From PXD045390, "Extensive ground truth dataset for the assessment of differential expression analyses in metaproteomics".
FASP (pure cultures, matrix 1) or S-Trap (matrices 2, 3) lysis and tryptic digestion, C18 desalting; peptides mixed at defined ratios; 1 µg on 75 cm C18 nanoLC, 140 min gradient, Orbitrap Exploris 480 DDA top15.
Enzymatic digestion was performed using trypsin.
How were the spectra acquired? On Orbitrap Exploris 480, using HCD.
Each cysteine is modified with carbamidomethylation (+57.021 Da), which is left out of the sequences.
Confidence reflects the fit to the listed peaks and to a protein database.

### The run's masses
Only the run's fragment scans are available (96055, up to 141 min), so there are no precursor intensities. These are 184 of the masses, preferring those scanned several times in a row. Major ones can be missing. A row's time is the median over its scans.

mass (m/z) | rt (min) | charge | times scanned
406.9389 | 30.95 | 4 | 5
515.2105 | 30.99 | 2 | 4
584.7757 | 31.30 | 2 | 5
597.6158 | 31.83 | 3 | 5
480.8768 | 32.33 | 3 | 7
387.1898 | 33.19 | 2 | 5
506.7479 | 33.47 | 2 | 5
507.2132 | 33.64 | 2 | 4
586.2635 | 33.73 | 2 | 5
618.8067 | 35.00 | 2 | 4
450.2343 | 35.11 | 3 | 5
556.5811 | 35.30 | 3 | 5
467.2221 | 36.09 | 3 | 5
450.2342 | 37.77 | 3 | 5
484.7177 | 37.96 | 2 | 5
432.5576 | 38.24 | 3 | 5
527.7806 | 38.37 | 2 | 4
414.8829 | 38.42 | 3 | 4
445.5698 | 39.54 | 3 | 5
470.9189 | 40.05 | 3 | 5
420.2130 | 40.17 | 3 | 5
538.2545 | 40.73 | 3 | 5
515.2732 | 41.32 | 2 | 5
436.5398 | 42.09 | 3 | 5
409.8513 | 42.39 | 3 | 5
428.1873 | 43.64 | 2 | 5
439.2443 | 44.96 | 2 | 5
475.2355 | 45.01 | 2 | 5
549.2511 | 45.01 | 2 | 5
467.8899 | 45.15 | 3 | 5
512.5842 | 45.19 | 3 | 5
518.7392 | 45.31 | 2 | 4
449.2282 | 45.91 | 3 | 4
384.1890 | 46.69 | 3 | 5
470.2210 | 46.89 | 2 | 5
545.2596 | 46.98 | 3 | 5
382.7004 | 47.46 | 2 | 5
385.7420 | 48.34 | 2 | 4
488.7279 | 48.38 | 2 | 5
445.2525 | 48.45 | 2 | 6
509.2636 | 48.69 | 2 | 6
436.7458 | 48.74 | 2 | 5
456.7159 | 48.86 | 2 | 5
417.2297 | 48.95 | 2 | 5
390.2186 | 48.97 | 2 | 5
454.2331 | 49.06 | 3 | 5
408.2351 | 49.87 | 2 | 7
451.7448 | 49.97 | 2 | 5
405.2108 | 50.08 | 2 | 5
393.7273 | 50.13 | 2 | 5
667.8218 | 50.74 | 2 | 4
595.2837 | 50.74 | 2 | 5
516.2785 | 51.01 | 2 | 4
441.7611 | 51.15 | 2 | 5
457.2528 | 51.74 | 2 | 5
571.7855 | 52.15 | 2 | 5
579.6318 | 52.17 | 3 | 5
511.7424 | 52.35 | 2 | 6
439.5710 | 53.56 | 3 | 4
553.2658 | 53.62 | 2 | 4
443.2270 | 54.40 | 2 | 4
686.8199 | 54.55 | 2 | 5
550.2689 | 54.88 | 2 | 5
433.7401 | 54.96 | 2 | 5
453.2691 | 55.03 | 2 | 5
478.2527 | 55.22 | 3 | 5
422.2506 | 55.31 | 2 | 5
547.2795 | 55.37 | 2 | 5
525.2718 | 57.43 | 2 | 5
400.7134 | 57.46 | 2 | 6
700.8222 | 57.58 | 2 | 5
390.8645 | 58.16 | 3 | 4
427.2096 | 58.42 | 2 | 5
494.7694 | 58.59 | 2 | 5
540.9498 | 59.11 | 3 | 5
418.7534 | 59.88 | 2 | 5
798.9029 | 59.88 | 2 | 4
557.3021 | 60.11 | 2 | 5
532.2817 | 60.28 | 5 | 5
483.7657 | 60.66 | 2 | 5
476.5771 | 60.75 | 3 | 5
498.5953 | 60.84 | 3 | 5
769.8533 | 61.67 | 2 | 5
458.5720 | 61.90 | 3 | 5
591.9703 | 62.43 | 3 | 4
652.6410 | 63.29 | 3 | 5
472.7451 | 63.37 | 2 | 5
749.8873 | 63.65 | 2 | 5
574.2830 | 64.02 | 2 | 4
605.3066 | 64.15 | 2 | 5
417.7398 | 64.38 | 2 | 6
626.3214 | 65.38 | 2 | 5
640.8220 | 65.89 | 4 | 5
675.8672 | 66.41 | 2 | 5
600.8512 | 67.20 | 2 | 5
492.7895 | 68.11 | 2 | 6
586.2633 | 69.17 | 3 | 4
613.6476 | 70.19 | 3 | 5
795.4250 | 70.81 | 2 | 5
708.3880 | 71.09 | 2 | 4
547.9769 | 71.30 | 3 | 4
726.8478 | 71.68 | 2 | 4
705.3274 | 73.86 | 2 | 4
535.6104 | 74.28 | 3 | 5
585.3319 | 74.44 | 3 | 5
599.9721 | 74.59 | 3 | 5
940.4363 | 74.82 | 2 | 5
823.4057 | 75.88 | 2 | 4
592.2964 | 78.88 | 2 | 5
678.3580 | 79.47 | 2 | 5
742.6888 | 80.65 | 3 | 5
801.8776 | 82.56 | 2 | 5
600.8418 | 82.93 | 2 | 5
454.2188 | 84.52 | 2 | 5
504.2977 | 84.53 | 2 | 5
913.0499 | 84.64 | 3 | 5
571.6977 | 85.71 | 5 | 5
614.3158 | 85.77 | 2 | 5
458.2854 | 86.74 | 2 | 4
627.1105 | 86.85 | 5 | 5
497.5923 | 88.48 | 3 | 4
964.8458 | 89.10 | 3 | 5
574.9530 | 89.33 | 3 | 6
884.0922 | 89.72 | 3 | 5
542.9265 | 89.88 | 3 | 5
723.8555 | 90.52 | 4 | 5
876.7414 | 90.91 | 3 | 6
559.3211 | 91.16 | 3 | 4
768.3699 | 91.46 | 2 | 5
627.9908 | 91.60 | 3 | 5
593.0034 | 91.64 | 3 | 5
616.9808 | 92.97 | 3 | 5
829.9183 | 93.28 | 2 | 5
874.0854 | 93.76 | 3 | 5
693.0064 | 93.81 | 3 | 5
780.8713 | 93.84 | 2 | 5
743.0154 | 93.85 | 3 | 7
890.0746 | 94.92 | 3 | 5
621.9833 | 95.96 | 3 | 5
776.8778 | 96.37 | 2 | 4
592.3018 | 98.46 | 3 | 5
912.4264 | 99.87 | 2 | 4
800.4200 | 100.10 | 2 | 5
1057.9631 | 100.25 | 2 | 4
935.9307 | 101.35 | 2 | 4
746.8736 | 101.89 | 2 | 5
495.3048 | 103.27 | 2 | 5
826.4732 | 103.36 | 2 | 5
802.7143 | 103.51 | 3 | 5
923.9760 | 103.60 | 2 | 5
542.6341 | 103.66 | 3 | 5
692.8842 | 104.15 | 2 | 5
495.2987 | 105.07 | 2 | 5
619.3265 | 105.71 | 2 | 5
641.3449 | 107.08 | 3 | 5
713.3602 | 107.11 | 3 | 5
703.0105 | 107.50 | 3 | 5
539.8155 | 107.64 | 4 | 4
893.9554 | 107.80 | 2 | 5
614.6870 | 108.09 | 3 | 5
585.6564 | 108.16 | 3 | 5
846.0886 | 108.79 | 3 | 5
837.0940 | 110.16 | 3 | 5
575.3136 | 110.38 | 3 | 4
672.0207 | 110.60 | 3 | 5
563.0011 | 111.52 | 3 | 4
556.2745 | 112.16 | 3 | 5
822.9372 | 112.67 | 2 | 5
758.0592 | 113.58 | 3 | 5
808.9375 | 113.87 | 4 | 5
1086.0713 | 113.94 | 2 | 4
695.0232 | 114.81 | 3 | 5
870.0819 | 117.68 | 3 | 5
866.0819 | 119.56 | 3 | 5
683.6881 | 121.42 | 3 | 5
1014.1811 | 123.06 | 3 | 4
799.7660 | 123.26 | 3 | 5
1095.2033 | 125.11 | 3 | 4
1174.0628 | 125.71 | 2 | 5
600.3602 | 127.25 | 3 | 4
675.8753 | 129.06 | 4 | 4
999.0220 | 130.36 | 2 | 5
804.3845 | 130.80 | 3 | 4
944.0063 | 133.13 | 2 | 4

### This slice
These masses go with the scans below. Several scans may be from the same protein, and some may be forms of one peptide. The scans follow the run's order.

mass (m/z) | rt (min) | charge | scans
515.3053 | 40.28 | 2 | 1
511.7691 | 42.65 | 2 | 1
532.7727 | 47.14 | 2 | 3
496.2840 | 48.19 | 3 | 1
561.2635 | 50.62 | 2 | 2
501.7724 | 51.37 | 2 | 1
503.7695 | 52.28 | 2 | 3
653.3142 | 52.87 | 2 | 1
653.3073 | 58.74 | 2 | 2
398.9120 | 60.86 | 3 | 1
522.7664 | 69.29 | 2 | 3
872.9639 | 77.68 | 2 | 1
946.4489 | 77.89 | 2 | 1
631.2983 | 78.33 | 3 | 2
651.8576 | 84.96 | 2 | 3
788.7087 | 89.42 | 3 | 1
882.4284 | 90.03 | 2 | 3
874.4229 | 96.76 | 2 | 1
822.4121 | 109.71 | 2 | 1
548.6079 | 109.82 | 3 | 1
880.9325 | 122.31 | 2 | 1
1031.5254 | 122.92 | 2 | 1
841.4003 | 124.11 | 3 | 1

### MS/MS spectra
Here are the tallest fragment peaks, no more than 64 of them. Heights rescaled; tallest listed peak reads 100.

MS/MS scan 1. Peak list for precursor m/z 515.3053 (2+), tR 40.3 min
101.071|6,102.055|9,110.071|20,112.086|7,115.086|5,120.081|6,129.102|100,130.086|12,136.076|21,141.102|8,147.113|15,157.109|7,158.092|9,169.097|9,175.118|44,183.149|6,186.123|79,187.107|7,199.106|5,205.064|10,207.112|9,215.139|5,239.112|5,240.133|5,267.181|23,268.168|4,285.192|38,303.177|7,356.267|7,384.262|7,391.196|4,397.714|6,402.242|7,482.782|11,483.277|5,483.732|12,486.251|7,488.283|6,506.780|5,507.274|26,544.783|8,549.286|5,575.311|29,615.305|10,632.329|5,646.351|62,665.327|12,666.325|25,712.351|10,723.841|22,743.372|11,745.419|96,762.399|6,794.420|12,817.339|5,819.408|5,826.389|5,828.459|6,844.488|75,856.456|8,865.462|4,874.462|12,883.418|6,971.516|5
Ranked matches:
* GKVVASLAER: confident, 99%
From: Anhydro-N-acetylmuramic acid kinase (anmK, Q1MG48, Rhizobium johnstonii)
Assigned peaks: 175.118 [y1 +R], 488.283 [y4 +LAE], 575.311 [y5 +S], 646.351 [y6 +A], 745.419 [y7 +V], 844.488 [y8 +V], 186.123 [b2 +GK], 285.192 [b3 +V], 384.262 [b4 +V], 157.109 [y1-H2O], 158.092 [y1-NH3], 169.097 [b2-NH3], 267.181 [b3-H2O], 268.168 [b3-NH3], 356.267 [a4], 102.055 [E immonium], 112.086 [R-NH3 immonium]

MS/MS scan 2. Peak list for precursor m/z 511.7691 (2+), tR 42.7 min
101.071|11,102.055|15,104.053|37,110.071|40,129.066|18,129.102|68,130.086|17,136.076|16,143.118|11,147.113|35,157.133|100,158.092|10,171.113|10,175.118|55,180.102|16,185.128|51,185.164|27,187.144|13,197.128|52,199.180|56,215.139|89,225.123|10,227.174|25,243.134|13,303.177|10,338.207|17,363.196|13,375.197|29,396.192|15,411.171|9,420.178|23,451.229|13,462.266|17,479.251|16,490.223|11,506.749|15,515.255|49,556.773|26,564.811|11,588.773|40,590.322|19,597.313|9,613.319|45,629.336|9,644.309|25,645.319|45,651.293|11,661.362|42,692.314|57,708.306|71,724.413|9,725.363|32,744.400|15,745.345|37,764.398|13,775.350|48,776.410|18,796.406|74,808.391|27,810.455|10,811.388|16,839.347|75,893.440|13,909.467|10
Ranked matches:
* LTM[+15.9949]AQVSTR: confident, 99%
From: PhoH-like protein (phoH, Q1MMB7, Rhizobium johnstonii)
Assigned peaks: 175.118 [y1 +R], 363.196 [y3 +ST], 462.266 [y4 +V], 590.322 [y5 +Q], 661.362 [y6 +A], 808.391 [y7 +M[+15.9949]], 215.139 [b2 +LT], 158.092 [y1-NH3], 744.400 [y7-CH4SO], 396.192 [y7-NH3 2+], 197.128 [b2-H2O], 187.144 [a2], 101.071 [Q immonium], 104.053 [M immonium]

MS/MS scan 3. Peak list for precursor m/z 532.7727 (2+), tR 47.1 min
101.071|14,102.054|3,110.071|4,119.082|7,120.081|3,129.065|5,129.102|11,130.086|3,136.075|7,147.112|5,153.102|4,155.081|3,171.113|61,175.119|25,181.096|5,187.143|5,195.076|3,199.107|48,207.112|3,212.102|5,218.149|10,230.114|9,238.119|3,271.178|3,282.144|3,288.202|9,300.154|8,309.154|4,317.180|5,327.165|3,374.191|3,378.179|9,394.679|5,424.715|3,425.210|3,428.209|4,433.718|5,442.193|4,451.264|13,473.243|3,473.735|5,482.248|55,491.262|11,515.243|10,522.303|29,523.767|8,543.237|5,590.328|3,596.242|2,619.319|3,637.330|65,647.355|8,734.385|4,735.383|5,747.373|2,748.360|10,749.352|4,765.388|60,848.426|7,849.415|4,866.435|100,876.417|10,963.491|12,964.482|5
Ranked matches:
* TPTQDAYIR: confident, 99%
From: PhoH-like protein (phoH, Q1MMB7, Rhizobium johnstonii)
Assigned peaks: 175.119 [y1 +R], 288.202 [y2 +I], 451.264 [y3 +Y], 522.303 [y4 +A], 637.330 [y5 +D], 765.388 [y6 +Q], 866.435 [y7 +T], 433.718 [y7 2+], 963.491 [y8 +P], 482.248 [y8 2+], 199.107 [b2 +TP], 300.154 [b3 +T], 428.209 [b4 +Q], 543.237 [b5 +D], 271.178 [y2-NH3], 619.319 [y5-H2O], 747.373 [y6-H2O], 748.360 [y6-NH3], 374.191 [y6-H2O 2+], 848.426 [y7-H2O], 849.415 [y7-NH3], 424.715 [y7-H2O 2+], 425.210 [y7-NH3 2+], 473.243 [y8-H2O 2+], 473.735 [y8-NH3 2+], 181.096 [b2-H2O], 282.144 [b3-H2O], 171.113 [a2], 515.243 [a5], 523.767 [precursor-H2O 2+], 212.102 [int. TQ-H2O], 230.114 [int. TQ], 309.154 [int. PTQ-H2O], 327.165 [int. PTQ], 442.193 [int. PTQD], 101.071 [Q immonium], 136.075 [Y immonium]
Likely also present: GANDHTYTSGVICAK, charge 3, m/z 531.92; its peaks: 129.065 [b2], 147.112 [y1], 218.149 [y2], 378.179 [y3], 491.262 [y4], 590.328 [y5], 596.242 [b6], 647.355 [y6], 734.385 [y7]

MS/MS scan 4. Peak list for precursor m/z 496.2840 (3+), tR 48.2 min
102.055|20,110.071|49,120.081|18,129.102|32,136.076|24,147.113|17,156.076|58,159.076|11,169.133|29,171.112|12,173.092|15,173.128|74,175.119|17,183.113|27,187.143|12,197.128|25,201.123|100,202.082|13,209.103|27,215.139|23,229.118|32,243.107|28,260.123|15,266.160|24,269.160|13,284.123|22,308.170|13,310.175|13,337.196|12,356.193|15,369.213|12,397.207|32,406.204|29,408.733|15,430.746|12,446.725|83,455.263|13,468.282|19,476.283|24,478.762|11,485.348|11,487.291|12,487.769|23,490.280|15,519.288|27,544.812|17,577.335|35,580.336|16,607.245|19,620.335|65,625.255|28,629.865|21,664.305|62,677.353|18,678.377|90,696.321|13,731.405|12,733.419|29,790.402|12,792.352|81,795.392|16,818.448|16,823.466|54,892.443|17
Ranked matches: none found
Some peaks fit a peptide that may have been co-isolated: TGTLTIGSSR, charge 2, m/z 496.77; its peaks: 159.076 [b2], 175.119 [y1], 260.123 [b3], 406.204 [y4], 519.288 [y5], 620.335 [y6], 733.419 [y7]

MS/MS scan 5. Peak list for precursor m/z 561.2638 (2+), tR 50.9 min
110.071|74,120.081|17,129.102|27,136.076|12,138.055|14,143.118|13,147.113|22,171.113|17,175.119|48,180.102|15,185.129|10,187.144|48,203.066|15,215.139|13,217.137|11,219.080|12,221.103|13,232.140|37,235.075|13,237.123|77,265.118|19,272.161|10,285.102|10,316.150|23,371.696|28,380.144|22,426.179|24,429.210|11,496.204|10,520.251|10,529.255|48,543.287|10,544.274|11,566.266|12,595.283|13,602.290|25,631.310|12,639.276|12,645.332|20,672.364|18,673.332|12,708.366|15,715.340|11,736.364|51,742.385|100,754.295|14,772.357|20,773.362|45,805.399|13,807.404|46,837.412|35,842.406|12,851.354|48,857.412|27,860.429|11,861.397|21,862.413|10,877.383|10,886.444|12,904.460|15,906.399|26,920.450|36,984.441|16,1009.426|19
Ranked matches:
* TYDPGGEIGGR: confident, 99%
From: Anhydro-N-acetylmuramic acid kinase (anmK, Q1MG48, Rhizobium johnstonii)
Assigned peaks: 175.119 [y1 +R], 232.140 [y2 +G], 645.332 [y7], 742.385 [y8 +P], 371.696 [y8 2+], 857.412 [y9 +D], 429.210 [y9 2+], 265.118 [b2 +TY], 380.144 [b3 +D], 237.123 [a2], 136.076 [Y immonium]
Likely also present: IGTPDDYADR, charge 2, m/z 561.76; its peaks: 171.113 [b2], 272.161 [b3], 639.276 [y5], 754.295 [y6], 851.354 [y7], 1009.426 [y9]

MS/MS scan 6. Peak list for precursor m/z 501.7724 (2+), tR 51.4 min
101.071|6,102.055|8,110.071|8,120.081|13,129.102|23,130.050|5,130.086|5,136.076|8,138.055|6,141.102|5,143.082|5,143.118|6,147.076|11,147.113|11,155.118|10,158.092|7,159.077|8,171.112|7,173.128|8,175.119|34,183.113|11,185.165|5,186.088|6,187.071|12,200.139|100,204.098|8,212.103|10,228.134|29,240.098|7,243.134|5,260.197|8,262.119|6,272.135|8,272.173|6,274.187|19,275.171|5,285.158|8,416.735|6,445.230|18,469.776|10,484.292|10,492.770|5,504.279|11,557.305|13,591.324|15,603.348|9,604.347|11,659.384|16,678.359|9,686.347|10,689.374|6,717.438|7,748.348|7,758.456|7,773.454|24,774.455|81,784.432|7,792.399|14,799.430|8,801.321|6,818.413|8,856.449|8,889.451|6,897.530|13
Ranked matches: unknown

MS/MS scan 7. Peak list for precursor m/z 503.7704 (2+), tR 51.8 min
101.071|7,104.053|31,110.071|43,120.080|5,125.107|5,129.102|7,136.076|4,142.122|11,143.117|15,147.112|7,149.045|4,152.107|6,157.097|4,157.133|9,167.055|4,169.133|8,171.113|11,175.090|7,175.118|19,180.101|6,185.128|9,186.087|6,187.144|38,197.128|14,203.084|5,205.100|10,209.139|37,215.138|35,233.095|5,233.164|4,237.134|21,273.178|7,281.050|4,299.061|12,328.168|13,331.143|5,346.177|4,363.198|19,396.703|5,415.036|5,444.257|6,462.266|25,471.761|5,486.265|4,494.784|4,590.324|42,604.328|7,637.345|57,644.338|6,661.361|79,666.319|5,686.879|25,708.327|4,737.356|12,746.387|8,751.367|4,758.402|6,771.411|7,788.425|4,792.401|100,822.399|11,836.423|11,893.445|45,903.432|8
Relative to scan 2, the neutral mass is about 16.00 Da lighter. The peaks in common include that scan's b2, y1, y3, y4, y5 and y6. Shifted by that mass: that scan's y7 to 792.401.
Ranked matches:
* LTMAQVSTR: confident, 99%
From: PhoH-like protein (phoH, Q1MMB7, Rhizobium johnstonii)
Assigned peaks: 175.118 [y1 +R], 363.198 [y3 +ST], 462.266 [y4 +V], 590.324 [y5 +Q], 661.361 [y6 +A], 792.401 [y7 +M], 396.703 [y7 2+], 893.445 [y8 +T], 215.138 [b2 +LT], 346.177 [b3 +M], 644.338 [b6 +AQV], 444.257 [y4-H2O], 197.128 [b2-H2O], 328.168 [b3-H2O], 187.144 [a2], 175.090 [int. MA-CO], 203.084 [int. MA], 205.100 [int. TM-CO], 233.095 [int. TM], 331.143 [int. MAQ], 101.071 [Q immonium], 104.053 [M immonium]

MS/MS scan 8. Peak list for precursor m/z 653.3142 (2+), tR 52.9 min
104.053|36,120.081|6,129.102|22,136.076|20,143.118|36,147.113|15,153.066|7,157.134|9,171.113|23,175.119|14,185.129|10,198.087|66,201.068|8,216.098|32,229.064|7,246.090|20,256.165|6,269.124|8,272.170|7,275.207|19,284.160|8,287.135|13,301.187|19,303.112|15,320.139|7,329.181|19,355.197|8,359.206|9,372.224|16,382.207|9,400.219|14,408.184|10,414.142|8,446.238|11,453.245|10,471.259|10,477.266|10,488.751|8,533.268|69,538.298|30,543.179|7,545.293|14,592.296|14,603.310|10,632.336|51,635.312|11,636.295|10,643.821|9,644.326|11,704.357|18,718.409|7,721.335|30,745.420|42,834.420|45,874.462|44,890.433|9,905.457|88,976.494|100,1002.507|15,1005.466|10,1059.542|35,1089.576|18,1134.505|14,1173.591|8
Ranked matches:
* MNGQELVSSSPR with an M+1 precursor: confident, 99%
From: PhoH-like protein (phoH, Q1MMB7, Rhizobium johnstonii)
Assigned peaks: 175.119 [y1 +R], 272.170 [y2 +P], 359.206 [y3 +S], 446.238 [y4 +S], 533.268 [y5 +S], 632.336 [y6 +V], 745.420 [y7 +L], 874.462 [y8 +E], 1059.542 [y10 +GQ], 1173.591 [y11 +N], 246.090 [b2 +MN], 303.112 [b3 +G], 229.064 [b2-NH3], 414.142 [b4-NH3], 104.053 [M immonium]

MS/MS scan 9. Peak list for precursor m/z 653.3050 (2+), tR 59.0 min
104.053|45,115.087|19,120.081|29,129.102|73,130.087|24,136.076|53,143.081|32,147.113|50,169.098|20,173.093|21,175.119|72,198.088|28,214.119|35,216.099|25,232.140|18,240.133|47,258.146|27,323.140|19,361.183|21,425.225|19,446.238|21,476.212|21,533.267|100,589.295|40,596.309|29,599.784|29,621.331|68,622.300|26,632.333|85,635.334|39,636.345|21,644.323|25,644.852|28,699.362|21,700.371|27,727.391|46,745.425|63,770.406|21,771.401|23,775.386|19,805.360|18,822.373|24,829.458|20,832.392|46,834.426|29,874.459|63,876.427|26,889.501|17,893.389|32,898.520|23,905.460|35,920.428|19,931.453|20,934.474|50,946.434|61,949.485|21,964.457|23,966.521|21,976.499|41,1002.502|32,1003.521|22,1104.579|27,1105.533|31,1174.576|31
Ranked matches:
* MN[+0.9840]GQELVSSSPR: confident, 98%
From: PhoH-like protein (phoH, Q1MMB7, Rhizobium johnstonii)
Assigned peaks: 175.119 [y1 +R], 446.238 [y4 +SSP], 533.267 [y5 +S], 632.333 [y6 +V], 745.425 [y7 +L], 874.459 [y8 +E], 1002.502 [y9 +Q], 1174.576 [y11 +N[+0.9840]G], 104.053 [M immonium]

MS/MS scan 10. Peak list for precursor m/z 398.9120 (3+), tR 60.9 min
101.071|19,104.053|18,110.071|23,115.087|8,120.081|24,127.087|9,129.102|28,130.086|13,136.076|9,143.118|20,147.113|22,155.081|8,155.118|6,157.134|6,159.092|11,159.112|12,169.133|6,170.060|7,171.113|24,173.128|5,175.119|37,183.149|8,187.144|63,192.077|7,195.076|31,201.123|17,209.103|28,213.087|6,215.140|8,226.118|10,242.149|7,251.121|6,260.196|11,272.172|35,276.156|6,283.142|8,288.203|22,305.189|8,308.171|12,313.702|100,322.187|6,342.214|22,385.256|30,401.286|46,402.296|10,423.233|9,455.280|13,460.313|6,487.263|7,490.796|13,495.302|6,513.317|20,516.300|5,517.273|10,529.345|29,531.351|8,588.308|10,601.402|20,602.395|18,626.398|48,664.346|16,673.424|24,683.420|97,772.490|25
Ranked matches:
* TLAHVAAASIIK: confident, 99%
From: Anhydro-N-acetylmuramic acid kinase (anmK, Q1MG48, Rhizobium johnstonii)
Assigned peaks: 147.113 [y1 +K], 260.196 [y2 +I], 187.144 [y3 2+ +I], 460.313 [y4 +S], 531.351 [y5 +A], 602.395 [y6 +A], 673.424 [y7 +A], 772.490 [y8 +V], 455.280 [y9 2+ +H], 490.796 [y10 2+ +A], 215.140 [b2 +TL], 423.233 [b4 +AH], 129.102 [y1-H2O], 130.086 [y1-NH3], 242.149 [int. VAA], 308.171 [int. AHV], 322.187 [int. LAH], 110.071 [H immonium]

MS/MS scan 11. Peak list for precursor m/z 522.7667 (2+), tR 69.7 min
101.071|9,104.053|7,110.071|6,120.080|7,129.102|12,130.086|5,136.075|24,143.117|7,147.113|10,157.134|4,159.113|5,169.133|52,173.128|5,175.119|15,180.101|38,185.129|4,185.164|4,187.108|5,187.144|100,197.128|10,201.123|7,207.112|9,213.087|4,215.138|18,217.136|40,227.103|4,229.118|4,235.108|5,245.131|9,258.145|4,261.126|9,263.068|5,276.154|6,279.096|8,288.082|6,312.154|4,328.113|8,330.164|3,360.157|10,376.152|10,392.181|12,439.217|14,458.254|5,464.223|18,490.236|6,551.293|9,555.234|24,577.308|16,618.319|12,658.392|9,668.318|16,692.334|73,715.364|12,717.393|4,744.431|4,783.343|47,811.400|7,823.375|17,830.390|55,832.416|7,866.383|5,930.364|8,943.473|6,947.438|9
Ranked matches:
* TLDYLYEK: confident, 99%
From: PhoH-like protein (phoH, Q1MMB7, Rhizobium johnstonii)
Assigned peaks: 147.113 [y1 +K], 276.154 [y2 +E], 439.217 [y3 +Y], 715.364 [y5 +YL], 830.390 [y6 +D], 943.473 [y7 +L], 215.138 [b2 +TL], 330.164 [b3 +D], 129.102 [y1-H2O], 130.086 [y1-NH3], 258.145 [y2-H2O], 197.128 [b2-H2O], 312.154 [b3-H2O], 187.144 [a2], 392.181 [int. LDY], 136.075 [Y immonium]
Likely also present: LM[+15.9949]DIGCYR, charge 2, m/z 522.24; its peaks: 175.119 [y1], 261.126 [b2], 376.152 [b3], 555.234 [y4], 668.318 [y5], 783.343 [y6]

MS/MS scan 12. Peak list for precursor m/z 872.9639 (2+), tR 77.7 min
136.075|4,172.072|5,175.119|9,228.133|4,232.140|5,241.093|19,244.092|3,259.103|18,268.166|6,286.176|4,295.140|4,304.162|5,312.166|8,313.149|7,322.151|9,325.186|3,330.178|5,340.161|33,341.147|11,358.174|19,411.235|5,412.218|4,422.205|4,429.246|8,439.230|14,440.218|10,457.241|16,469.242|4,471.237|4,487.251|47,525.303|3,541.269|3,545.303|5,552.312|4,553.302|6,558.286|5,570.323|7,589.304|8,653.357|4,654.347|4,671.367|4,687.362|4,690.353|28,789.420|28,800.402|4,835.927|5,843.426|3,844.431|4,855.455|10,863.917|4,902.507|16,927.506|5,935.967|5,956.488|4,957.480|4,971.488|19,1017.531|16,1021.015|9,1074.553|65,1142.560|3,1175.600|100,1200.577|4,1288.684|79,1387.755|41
Ranked matches:
* GNSVVITGDIVTTNQAR: confident, 99%
From: PhoH-like protein (phoH, Q1MMB7, Rhizobium johnstonii)
Assigned peaks: 175.119 [y1 +R], 589.304 [y5], 690.353 [y6 +T], 789.420 [y7 +V], 902.507 [y8 +I], 1017.531 [y9 +D], 1074.553 [y10 +G], 1175.600 [y11 +T], 1288.684 [y12 +I], 1387.755 [y13 +V], 172.072 [b2 +GN], 259.103 [b3 +S], 358.174 [b4 +V], 457.241 [b5 +V], 570.323 [b6 +I], 671.367 [b7 +T], 843.426 [b9 +GD], 471.237 [y4-NH3], 241.093 [b3-H2O], 340.161 [b4-H2O], 341.147 [b4-NH3], 439.230 [b5-H2O], 440.218 [b5-NH3], 552.312 [b6-H2O], 553.302 [b6-NH3], 653.357 [b7-H2O], 654.347 [b7-NH3], 330.178 [a4], 429.246 [a5], 268.166 [int. SVV-H2O], 286.176 [int. SVV]

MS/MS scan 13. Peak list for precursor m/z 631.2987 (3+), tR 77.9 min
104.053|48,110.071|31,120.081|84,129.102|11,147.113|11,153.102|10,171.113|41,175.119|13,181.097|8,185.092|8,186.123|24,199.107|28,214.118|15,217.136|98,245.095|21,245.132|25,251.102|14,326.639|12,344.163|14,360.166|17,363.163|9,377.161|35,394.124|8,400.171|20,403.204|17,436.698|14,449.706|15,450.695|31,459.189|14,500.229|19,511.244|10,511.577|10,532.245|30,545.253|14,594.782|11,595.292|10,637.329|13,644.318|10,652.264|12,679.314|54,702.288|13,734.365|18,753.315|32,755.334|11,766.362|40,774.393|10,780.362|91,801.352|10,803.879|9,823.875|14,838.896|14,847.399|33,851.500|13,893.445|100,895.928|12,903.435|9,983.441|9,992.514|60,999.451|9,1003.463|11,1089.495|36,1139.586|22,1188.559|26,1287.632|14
Ranked matches:
* TPSDTNHFVLTFENNR: fairly confident, 90%
From: PhoH-like protein (phoH, Q1MMB7, Rhizobium johnstonii)
Assigned peaks: 175.119 [y1 +R], 403.204 [y3 +NN], 532.245 [y4 +E], 679.314 [y5 +F], 780.362 [y6 +T], 893.445 [y7 +L], 992.514 [y8 +V], 1139.586 [y9 +F], 803.879 [y13 2+], 847.399 [y14 2+ +S], 895.928 [y15 2+ +P], 199.107 [b2 +TP], 753.315 [b7], 377.161 [b7 2+], 450.695 [b8 2+ +F], 999.451 [b9 +V], 500.229 [b9 2+], 181.097 [b2-H2O], 171.113 [a2], 185.092 [int. PS], 652.264 [int. PSDTNH], 110.071 [H immonium], 120.081 [F immonium]
Likely also present: M[+15.9949]LDPMVVGEEHYEVAR, charge 3, m/z 630.96; its peaks: 637.329 [y5], 774.393 [y6], 903.435 [y7], 1089.495 [y9], 1188.559 [y10], 1287.632 [y11]

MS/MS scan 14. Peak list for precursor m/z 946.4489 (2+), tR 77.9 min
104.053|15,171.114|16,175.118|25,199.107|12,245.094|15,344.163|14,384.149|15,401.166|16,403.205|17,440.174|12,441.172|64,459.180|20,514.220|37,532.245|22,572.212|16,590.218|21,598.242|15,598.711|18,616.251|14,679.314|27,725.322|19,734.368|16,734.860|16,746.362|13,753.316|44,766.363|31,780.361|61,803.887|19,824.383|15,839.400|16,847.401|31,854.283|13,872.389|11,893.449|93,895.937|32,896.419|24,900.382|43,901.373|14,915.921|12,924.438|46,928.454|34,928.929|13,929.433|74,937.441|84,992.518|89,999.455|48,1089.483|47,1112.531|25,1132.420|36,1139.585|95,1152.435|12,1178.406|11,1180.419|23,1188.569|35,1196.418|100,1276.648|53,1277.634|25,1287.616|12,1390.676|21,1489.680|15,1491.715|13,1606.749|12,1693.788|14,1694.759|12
The same neutral mass as scan 13, at another charge and at about the same time. The peaks in common include that scan's y5, y6, y7, y8, y9, y13 2+, y14 2+ and y15 2+.
Ranked matches:
* TPSDTNHFVLTFENNR: confident, 99%
From: PhoH-like protein (phoH, Q1MMB7, Rhizobium johnstonii)
Assigned peaks: 175.118 [y1 +R], 403.205 [y3 +NN], 532.245 [y4 +E], 679.314 [y5 +F], 780.361 [y6 +T], 893.449 [y7 +L], 992.518 [y8 +V], 1139.585 [y9 +F], 1276.648 [y10 +H], 1390.676 [y11 +N], 1491.715 [y12 +T], 746.362 [y12 2+], 1606.749 [y13 +D], 803.887 [y13 2+], 1693.788 [y14 +S], 847.401 [y14 2+], 895.937 [y15 2+ +P], 199.107 [b2 +TP], 401.166 [b4 +SD], 616.251 [b6 +TN], 753.316 [b7 +H], 900.382 [b8 +F], 999.455 [b9 +V], 1112.531 [b10 +L], 1489.680 [b13 +TFE], 598.242 [b6-H2O], 171.114 [a2], 725.322 [a7], 872.389 [a8], 937.441 [precursor-H2O 2+]

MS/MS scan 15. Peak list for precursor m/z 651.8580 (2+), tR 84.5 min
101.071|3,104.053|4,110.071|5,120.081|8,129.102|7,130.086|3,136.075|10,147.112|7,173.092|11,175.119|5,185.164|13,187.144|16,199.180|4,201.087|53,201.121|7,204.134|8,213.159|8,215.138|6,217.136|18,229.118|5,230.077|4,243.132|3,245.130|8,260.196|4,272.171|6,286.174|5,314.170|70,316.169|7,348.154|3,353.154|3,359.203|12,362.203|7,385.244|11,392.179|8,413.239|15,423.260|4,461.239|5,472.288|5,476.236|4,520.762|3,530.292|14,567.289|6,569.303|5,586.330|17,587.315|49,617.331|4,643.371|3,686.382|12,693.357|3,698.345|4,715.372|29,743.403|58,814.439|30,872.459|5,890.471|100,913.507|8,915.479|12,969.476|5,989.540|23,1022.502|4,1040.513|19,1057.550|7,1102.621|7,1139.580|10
Ranked matches:
* AELVFGVGPAGTGK: confident, 99%
From: PhoH-like protein (phoH, Q1MMB7, Rhizobium johnstonii)
Assigned peaks: 147.112 [y1 +K], 204.134 [y2 +G], 362.203 [y4 +GT], 530.292 [y6 +PA], 587.315 [y7 +G], 686.382 [y8 +V], 743.403 [y9 +G], 890.471 [y10 +F], 989.540 [y11 +V], 1102.621 [y12 +L], 201.087 [b2 +AE], 314.170 [b3 +L], 413.239 [b4 +V], 617.331 [b6 +FG], 129.102 [y1-H2O], 130.086 [y1-NH3], 569.303 [y7-H2O], 872.459 [y10-H2O], 173.092 [a2], 286.174 [a3], 385.244 [a4], 185.164 [int. LV-CO], 213.159 [int. LV], 243.132 [int. EL], 120.081 [F immonium]
Likely also present: TIGGHTPFTGAVVENLSPR, charge 3, m/z 651.68; its peaks: 175.119 [y1], 215.138 [b2], 272.171 [y2], 359.203 [y3], 472.288 [y4], 567.289 [b6], 586.330 [y5], 715.372 [y6], 814.439 [y7], 913.507 [y8], 969.476 [b10], 1040.513 [b11], 1139.580 [b12]

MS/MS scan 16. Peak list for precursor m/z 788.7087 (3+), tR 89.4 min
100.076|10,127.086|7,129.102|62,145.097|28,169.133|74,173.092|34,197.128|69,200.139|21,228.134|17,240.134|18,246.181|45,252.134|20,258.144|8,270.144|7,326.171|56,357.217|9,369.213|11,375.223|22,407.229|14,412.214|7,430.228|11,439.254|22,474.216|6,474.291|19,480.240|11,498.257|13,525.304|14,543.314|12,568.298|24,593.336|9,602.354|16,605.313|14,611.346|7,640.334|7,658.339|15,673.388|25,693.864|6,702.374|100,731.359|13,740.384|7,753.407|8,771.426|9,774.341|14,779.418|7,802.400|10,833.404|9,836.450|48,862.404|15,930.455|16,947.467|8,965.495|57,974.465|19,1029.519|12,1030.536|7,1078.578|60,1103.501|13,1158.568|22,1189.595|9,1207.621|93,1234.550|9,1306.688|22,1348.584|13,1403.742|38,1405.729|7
Ranked matches:
* SLDRGDFAPLQSEEASLEDGAR with an M+1 precursor: doubtful, 30%
From: Anhydro-N-acetylmuramic acid kinase (anmK, Q1MG48, Rhizobium johnstonii), if the peptide is right
Assigned peaks: 862.404 [b8], 480.240 [b9 2+ +P], 774.341 [b7-NH3]

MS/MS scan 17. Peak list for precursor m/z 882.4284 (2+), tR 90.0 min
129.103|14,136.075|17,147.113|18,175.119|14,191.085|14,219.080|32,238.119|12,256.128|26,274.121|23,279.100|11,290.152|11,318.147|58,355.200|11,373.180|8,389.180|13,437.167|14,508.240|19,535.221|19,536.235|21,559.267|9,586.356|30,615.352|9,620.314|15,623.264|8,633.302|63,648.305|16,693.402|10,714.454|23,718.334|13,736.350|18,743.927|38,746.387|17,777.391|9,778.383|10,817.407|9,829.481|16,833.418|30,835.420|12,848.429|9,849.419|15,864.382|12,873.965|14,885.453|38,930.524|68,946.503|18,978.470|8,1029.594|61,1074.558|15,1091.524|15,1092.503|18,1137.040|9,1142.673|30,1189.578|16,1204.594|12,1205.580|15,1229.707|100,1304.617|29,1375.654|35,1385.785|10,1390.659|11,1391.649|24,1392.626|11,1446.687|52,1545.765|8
Ranked matches:
* M[+15.9949]AVAADDQLSLPTMER: fairly confident, 90%
From: PhoH-like protein (phoH, Q1MMB7, Rhizobium johnstonii)
Assigned peaks: 175.119 [y1 +R], 633.302 [y5], 746.387 [y6 +L], 833.418 [y7 +S], 946.503 [y8 +L], 1074.558 [y9 +Q], 1189.578 [y10 +D], 1304.617 [y11 +D], 1375.654 [y12 +A], 1446.687 [y13 +A], 1545.765 [y14 +V], 219.080 [b2 +M[+15.9949]A], 318.147 [b3 +V], 389.180 [b4 +A], 191.085 [a2], 290.152 [a3]

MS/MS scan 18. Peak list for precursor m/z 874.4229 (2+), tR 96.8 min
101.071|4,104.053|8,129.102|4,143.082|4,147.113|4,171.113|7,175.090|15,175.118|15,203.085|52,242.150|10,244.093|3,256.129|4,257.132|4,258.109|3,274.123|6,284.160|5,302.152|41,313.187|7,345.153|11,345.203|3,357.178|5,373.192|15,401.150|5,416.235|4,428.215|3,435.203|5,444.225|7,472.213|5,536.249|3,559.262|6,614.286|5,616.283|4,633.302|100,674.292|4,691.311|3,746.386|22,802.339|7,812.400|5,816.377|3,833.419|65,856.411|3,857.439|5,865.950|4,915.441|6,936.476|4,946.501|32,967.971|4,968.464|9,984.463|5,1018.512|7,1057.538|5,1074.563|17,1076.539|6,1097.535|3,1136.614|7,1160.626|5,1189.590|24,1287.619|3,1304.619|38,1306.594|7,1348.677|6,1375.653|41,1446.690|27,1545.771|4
Against scan 17, this peptide measures about 16.01 Da lighter. Recurring here: that scan's y7, y8, y9, y10, y11, y12, y13 and y14.
Ranked matches:
* MAVAADDQLSLPTMER: confident, 99%
From: PhoH-like protein (phoH, Q1MMB7, Rhizobium johnstonii)
Assigned peaks: 175.118 [y1 +R], 435.203 [y3 +ME], 536.249 [y4 +T], 633.302 [y5 +P], 746.386 [y6 +L], 833.419 [y7 +S], 946.501 [y8 +L], 1074.563 [y9 +Q], 1189.590 [y10 +D], 1304.619 [y11 +D], 1375.653 [y12 +A], 1446.690 [y13 +A], 1545.771 [y14 +V], 203.085 [b2 +MA], 302.152 [b3 +V], 373.192 [b4 +A], 444.225 [b5 +A], 559.262 [b6 +D], 802.339 [b8 +DQ], 616.283 [y5-NH3], 1057.538 [y9-NH3], 1097.535 [b11-H2O], 175.090 [a2], 416.235 [a5], 143.082 [int. AA], 171.113 [int. AV], 242.150 [int. QL], 244.093 [int. DQ], 258.109 [int. AAD], 313.187 [int. AVAA], 357.178 [int. DQL], 101.071 [Q immonium], 104.053 [M immonium]

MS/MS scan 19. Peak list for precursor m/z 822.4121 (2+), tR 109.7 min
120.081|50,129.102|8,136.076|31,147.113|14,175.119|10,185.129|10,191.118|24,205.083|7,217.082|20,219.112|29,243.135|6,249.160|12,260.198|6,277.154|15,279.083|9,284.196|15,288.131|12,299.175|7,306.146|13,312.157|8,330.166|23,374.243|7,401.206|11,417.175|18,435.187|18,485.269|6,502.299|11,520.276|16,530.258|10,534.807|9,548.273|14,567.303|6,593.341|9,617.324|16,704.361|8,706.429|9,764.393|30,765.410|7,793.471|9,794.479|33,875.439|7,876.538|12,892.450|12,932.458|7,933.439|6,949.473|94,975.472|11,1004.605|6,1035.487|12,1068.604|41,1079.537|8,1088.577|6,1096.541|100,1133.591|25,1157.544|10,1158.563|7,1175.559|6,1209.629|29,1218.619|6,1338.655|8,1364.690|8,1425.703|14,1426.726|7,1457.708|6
Ranked matches:
* FASELFGQFDQNLK: fairly confident, 90%
From: PhoH-like protein (phoH, Q1MMB7, Rhizobium johnstonii)
Assigned peaks: 147.113 [y1 +K], 260.198 [y2 +L], 374.243 [y3 +N], 502.299 [y4 +Q], 617.324 [y5 +D], 764.393 [y6 +F], 892.450 [y7 +Q], 949.473 [y8 +G], 1096.541 [y9 +F], 1209.629 [y10 +L], 1338.655 [y11 +E], 1425.703 [y12 +S], 219.112 [b2 +FA], 306.146 [b3 +S], 435.187 [b4 +E], 548.273 [b5 +L], 129.102 [y1-H2O], 485.269 [y4-NH3], 932.458 [y8-NH3], 288.131 [b3-H2O], 417.175 [b4-H2O], 530.258 [b5-H2O], 191.118 [a2], 520.276 [a5], 217.082 [int. SE], 243.135 [int. EL], 312.157 [int. SEL-H2O], 330.166 [int. SEL], 401.206 [int. ASEL], 120.081 [F immonium]

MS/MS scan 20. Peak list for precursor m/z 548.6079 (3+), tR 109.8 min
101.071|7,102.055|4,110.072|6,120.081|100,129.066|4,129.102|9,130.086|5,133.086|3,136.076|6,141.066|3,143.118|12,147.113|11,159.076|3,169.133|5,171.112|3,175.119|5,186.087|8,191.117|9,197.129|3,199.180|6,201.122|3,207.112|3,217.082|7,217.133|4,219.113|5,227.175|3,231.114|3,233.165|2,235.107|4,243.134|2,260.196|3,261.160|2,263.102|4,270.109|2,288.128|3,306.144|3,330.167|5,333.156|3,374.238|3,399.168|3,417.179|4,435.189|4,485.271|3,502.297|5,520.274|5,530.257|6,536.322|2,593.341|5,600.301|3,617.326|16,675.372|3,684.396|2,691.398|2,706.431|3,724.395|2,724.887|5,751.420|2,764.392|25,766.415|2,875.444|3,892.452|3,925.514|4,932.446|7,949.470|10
The same neutral mass as scan 19, at another charge and at about the same time. The peaks in common include that scan's y1, y2, y3, y4, y5, y6, y7 and y8.
Ranked matches:
* FASELFGQFDQNLK: confident, 99%
From: PhoH-like protein (phoH, Q1MMB7, Rhizobium johnstonii)
Assigned peaks: 147.113 [y1 +K], 260.196 [y2 +L], 374.238 [y3 +N], 502.297 [y4 +Q], 617.326 [y5 +D], 764.392 [y6 +F], 892.452 [y7 +Q], 949.470 [y8 +G], 219.113 [b2 +FA], 306.144 [b3 +S], 435.189 [b4 +E], 129.102 [y1-H2O], 130.086 [y1-NH3], 485.271 [y4-NH3], 600.301 [y5-NH3], 932.446 [y8-NH3], 417.179 [b4-H2O], 530.257 [b5-H2O], 191.117 [a2], 141.066 [int. AS-H2O], 159.076 [int. AS], 186.087 [int. GQ], 217.082 [int. SE], 233.165 [int. LF-CO], 235.107 [int. FD-CO], 243.134 [int. EL], 261.160 [int. LF], 263.102 [int. FD], 330.167 [int. SEL], 333.156 [int. FGQ], 101.071 [Q immonium], 102.055 [E immonium], 120.081 [F immonium]

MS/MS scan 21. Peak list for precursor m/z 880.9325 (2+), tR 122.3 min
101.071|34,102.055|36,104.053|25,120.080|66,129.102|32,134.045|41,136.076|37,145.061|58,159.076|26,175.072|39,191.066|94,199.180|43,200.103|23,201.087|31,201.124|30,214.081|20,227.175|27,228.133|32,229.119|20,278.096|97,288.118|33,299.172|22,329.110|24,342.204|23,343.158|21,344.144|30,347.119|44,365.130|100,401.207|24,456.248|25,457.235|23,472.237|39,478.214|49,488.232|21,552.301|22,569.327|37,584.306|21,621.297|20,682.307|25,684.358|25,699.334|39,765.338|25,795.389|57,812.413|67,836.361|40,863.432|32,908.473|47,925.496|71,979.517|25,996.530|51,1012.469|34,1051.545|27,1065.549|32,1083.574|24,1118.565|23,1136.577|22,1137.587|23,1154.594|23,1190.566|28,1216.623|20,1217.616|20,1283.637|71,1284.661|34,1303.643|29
Ranked matches:
* LIDNLDQIASAELSSGD: confident, 99%
From: MarR family transcriptional regulator (RL0525, Q1MLY5, Rhizobium johnstonii)
Assigned peaks: 134.045 [y1 +D], 191.066 [y2 +G], 278.096 [y3 +S], 365.130 [y4 +S], 478.214 [y5 +L], 765.338 [y8 +SAE], 836.361 [y9 +A], 227.175 [b2 +LI], 342.204 [b3 +D], 456.248 [b4 +N], 569.327 [b5 +L], 684.358 [b6 +D], 812.413 [b7 +Q], 925.496 [b8 +I], 996.530 [b9 +A], 1083.574 [b10 +S], 1154.594 [b11 +A], 1283.637 [b12 +E], 347.119 [y4-H2O], 552.301 [b5-NH3], 795.389 [b7-NH3], 908.473 [b8-NH3], 979.517 [b9-NH3], 1065.549 [b10-H2O], 1136.577 [b11-H2O], 1137.587 [b11-NH3], 199.180 [a2], 145.061 [int. SG], 159.076 [int. AS], 175.072 [int. SS], 201.087 [int. AE], 201.124 [int. LS], 228.133 [int. NL], 229.119 [int. ID], 288.118 [int. SAE], 343.158 [int. IDN], 101.071 [Q immonium], 102.055 [E immonium]

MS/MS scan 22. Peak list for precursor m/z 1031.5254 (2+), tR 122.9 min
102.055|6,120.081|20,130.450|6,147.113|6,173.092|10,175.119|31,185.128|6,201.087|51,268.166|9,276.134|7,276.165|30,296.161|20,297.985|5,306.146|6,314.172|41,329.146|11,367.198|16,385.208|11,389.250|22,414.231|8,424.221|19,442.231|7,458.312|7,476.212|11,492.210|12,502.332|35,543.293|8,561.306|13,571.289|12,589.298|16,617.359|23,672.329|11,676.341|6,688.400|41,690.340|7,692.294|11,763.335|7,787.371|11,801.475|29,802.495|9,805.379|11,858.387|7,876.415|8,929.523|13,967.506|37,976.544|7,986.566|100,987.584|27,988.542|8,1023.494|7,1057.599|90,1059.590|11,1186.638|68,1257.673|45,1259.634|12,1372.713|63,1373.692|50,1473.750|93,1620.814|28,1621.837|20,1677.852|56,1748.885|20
Ranked matches:
* EALAGFTDAEAGQLADLLTR: confident, 99%
From: MarR family transcriptional regulator (RL0525, Q1MLY5, Rhizobium johnstonii)
Assigned peaks: 175.119 [y1 +R], 276.165 [y2 +T], 389.250 [y3 +L], 502.332 [y4 +L], 617.359 [y5 +D], 688.400 [y6 +A], 801.475 [y7 +L], 929.523 [y8 +Q], 986.566 [y9 +G], 1057.599 [y10 +A], 1186.638 [y11 +E], 1257.673 [y12 +A], 1372.713 [y13 +D], 1473.750 [y14 +T], 1620.814 [y15 +F], 1677.852 [y16 +G], 1748.885 [y17 +A], 201.087 [b2 +EA], 314.172 [b3 +L], 385.208 [b4 +A], 442.231 [b5 +G], 589.298 [b6 +F], 690.340 [b7 +T], 805.379 [b8 +D], 876.415 [b9 +A], 296.161 [b3-H2O], 367.198 [b4-H2O], 424.221 [b5-H2O], 571.289 [b6-H2O], 672.329 [b7-H2O], 787.371 [b8-H2O], 858.387 [b9-H2O], 102.055 [a1], 173.092 [a2], 561.306 [a6], 185.128 [int. AL], 276.134 [int. AGF], 306.146 [int. GFT], 329.146 [int. AEAG], 120.081 [F immonium]

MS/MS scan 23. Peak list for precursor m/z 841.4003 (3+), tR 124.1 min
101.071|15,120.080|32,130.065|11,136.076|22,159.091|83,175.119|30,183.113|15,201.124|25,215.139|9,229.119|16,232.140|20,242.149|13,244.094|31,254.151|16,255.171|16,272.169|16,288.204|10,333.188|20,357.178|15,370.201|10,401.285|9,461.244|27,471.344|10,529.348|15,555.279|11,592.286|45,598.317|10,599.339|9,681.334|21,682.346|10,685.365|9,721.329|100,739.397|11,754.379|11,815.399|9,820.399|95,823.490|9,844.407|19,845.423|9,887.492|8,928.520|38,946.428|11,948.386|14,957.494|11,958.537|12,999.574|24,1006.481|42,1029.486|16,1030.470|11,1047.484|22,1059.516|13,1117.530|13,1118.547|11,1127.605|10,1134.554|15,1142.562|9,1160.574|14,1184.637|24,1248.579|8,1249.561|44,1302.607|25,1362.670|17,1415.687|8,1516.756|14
Ranked matches:
* ISAFDSGPGNTLIDQWVEMQTGR: confident, 99%
From: Anhydro-N-acetylmuramic acid kinase (anmK, Q1MG48, Rhizobium johnstonii)
Assigned peaks: 175.119 [y1 +R], 232.140 [y2 +G], 333.188 [y3 +T], 461.244 [y4 +Q], 592.286 [y5 +M], 721.329 [y6 +E], 820.399 [y7 +V], 1006.481 [y8 +W], 1134.554 [y9 +Q], 1249.561 [y10 +D], 1362.670 [y11 +I], 201.124 [b2 +IS], 946.428 [b10], 1047.484 [b11 +T], 1160.574 [b12 +L], 1516.756 [b15 +IDQ], 1117.530 [y9-NH3], 183.113 [b2-H2O], 254.151 [b3-H2O], 1142.562 [b12-H2O], 215.139 [int. TL], 229.119 [int. ID], 244.094 [int. DQ], 357.178 [int. IDQ], 101.071 [Q immonium], 120.080 [F immonium], 159.091 [W immonium]

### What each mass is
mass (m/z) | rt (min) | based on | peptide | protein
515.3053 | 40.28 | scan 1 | GKVVASLAER | anmK
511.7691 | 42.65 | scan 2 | LTM[+15.9949]AQVSTR | phoH
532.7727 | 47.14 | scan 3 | TPTQDAYIR | phoH
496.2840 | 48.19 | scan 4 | unassigned | -
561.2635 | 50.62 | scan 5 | TYDPGGEIGGR | anmK
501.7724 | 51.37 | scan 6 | unassigned | -
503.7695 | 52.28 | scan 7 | LTMAQVSTR | phoH
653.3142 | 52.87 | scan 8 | MNGQELVSSSPR with an M+1 precursor | phoH
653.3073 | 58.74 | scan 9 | MN[+0.9840]GQELVSSSPR | phoH
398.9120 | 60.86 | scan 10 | TLAHVAAASIIK | anmK
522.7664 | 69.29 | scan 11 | TLDYLYEK | phoH
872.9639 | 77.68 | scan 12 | GNSVVITGDIVTTNQAR | phoH
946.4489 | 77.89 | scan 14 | TPSDTNHFVLTFENNR | phoH
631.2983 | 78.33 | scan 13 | TPSDTNHFVLTFENNR | phoH
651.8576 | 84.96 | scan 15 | AELVFGVGPAGTGK | phoH
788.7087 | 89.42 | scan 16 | SLDRGDFAPLQSEEASLEDGAR with an M+1 precursor (only a guess) | anmK, if the peptide is right
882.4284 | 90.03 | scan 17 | M[+15.9949]AVAADDQLSLPTMER | phoH
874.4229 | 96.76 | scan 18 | MAVAADDQLSLPTMER | phoH
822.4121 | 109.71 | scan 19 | FASELFGQFDQNLK | phoH
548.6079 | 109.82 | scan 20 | FASELFGQFDQNLK | phoH
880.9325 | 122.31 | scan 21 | LIDNLDQIASAELSSGD | MarR family transcriptional regulator (Q1MLY5)
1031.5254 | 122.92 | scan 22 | EALAGFTDAEAGQLADLLTR | MarR family transcriptional regulator (Q1MLY5)
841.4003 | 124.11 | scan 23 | ISAFDSGPGNTLIDQWVEMQTGR | anmK

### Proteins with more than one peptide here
- Scans 1, 5, 10 and 23: 4 peptides of Anhydro-N-acetylmuramic acid kinase (anmK, Q1MG48, Rhizobium johnstonii). These scans cover residues 192-235 and 271-282 of its 372 residues. Scan 16 may belong here too.
- Scans 2, 3, 7, 8, 9, 11, 12, 13, 14, 15, 17, 18, 19 and 20: 9 peptides of PhoH-like protein (phoH, Q1MMB7, Rhizobium johnstonii). These scans cover residues 1-12, 16-45, 59-75, 77-84, 102-117, 121-129, 137-145 and 150-163 of its 349 residues.
- Scans 21 and 22: 2 peptides of MarR family transcriptional regulator (RL0525, Q1MLY5, Rhizobium johnstonii). These scans cover residues 116-152 of its 152 residues.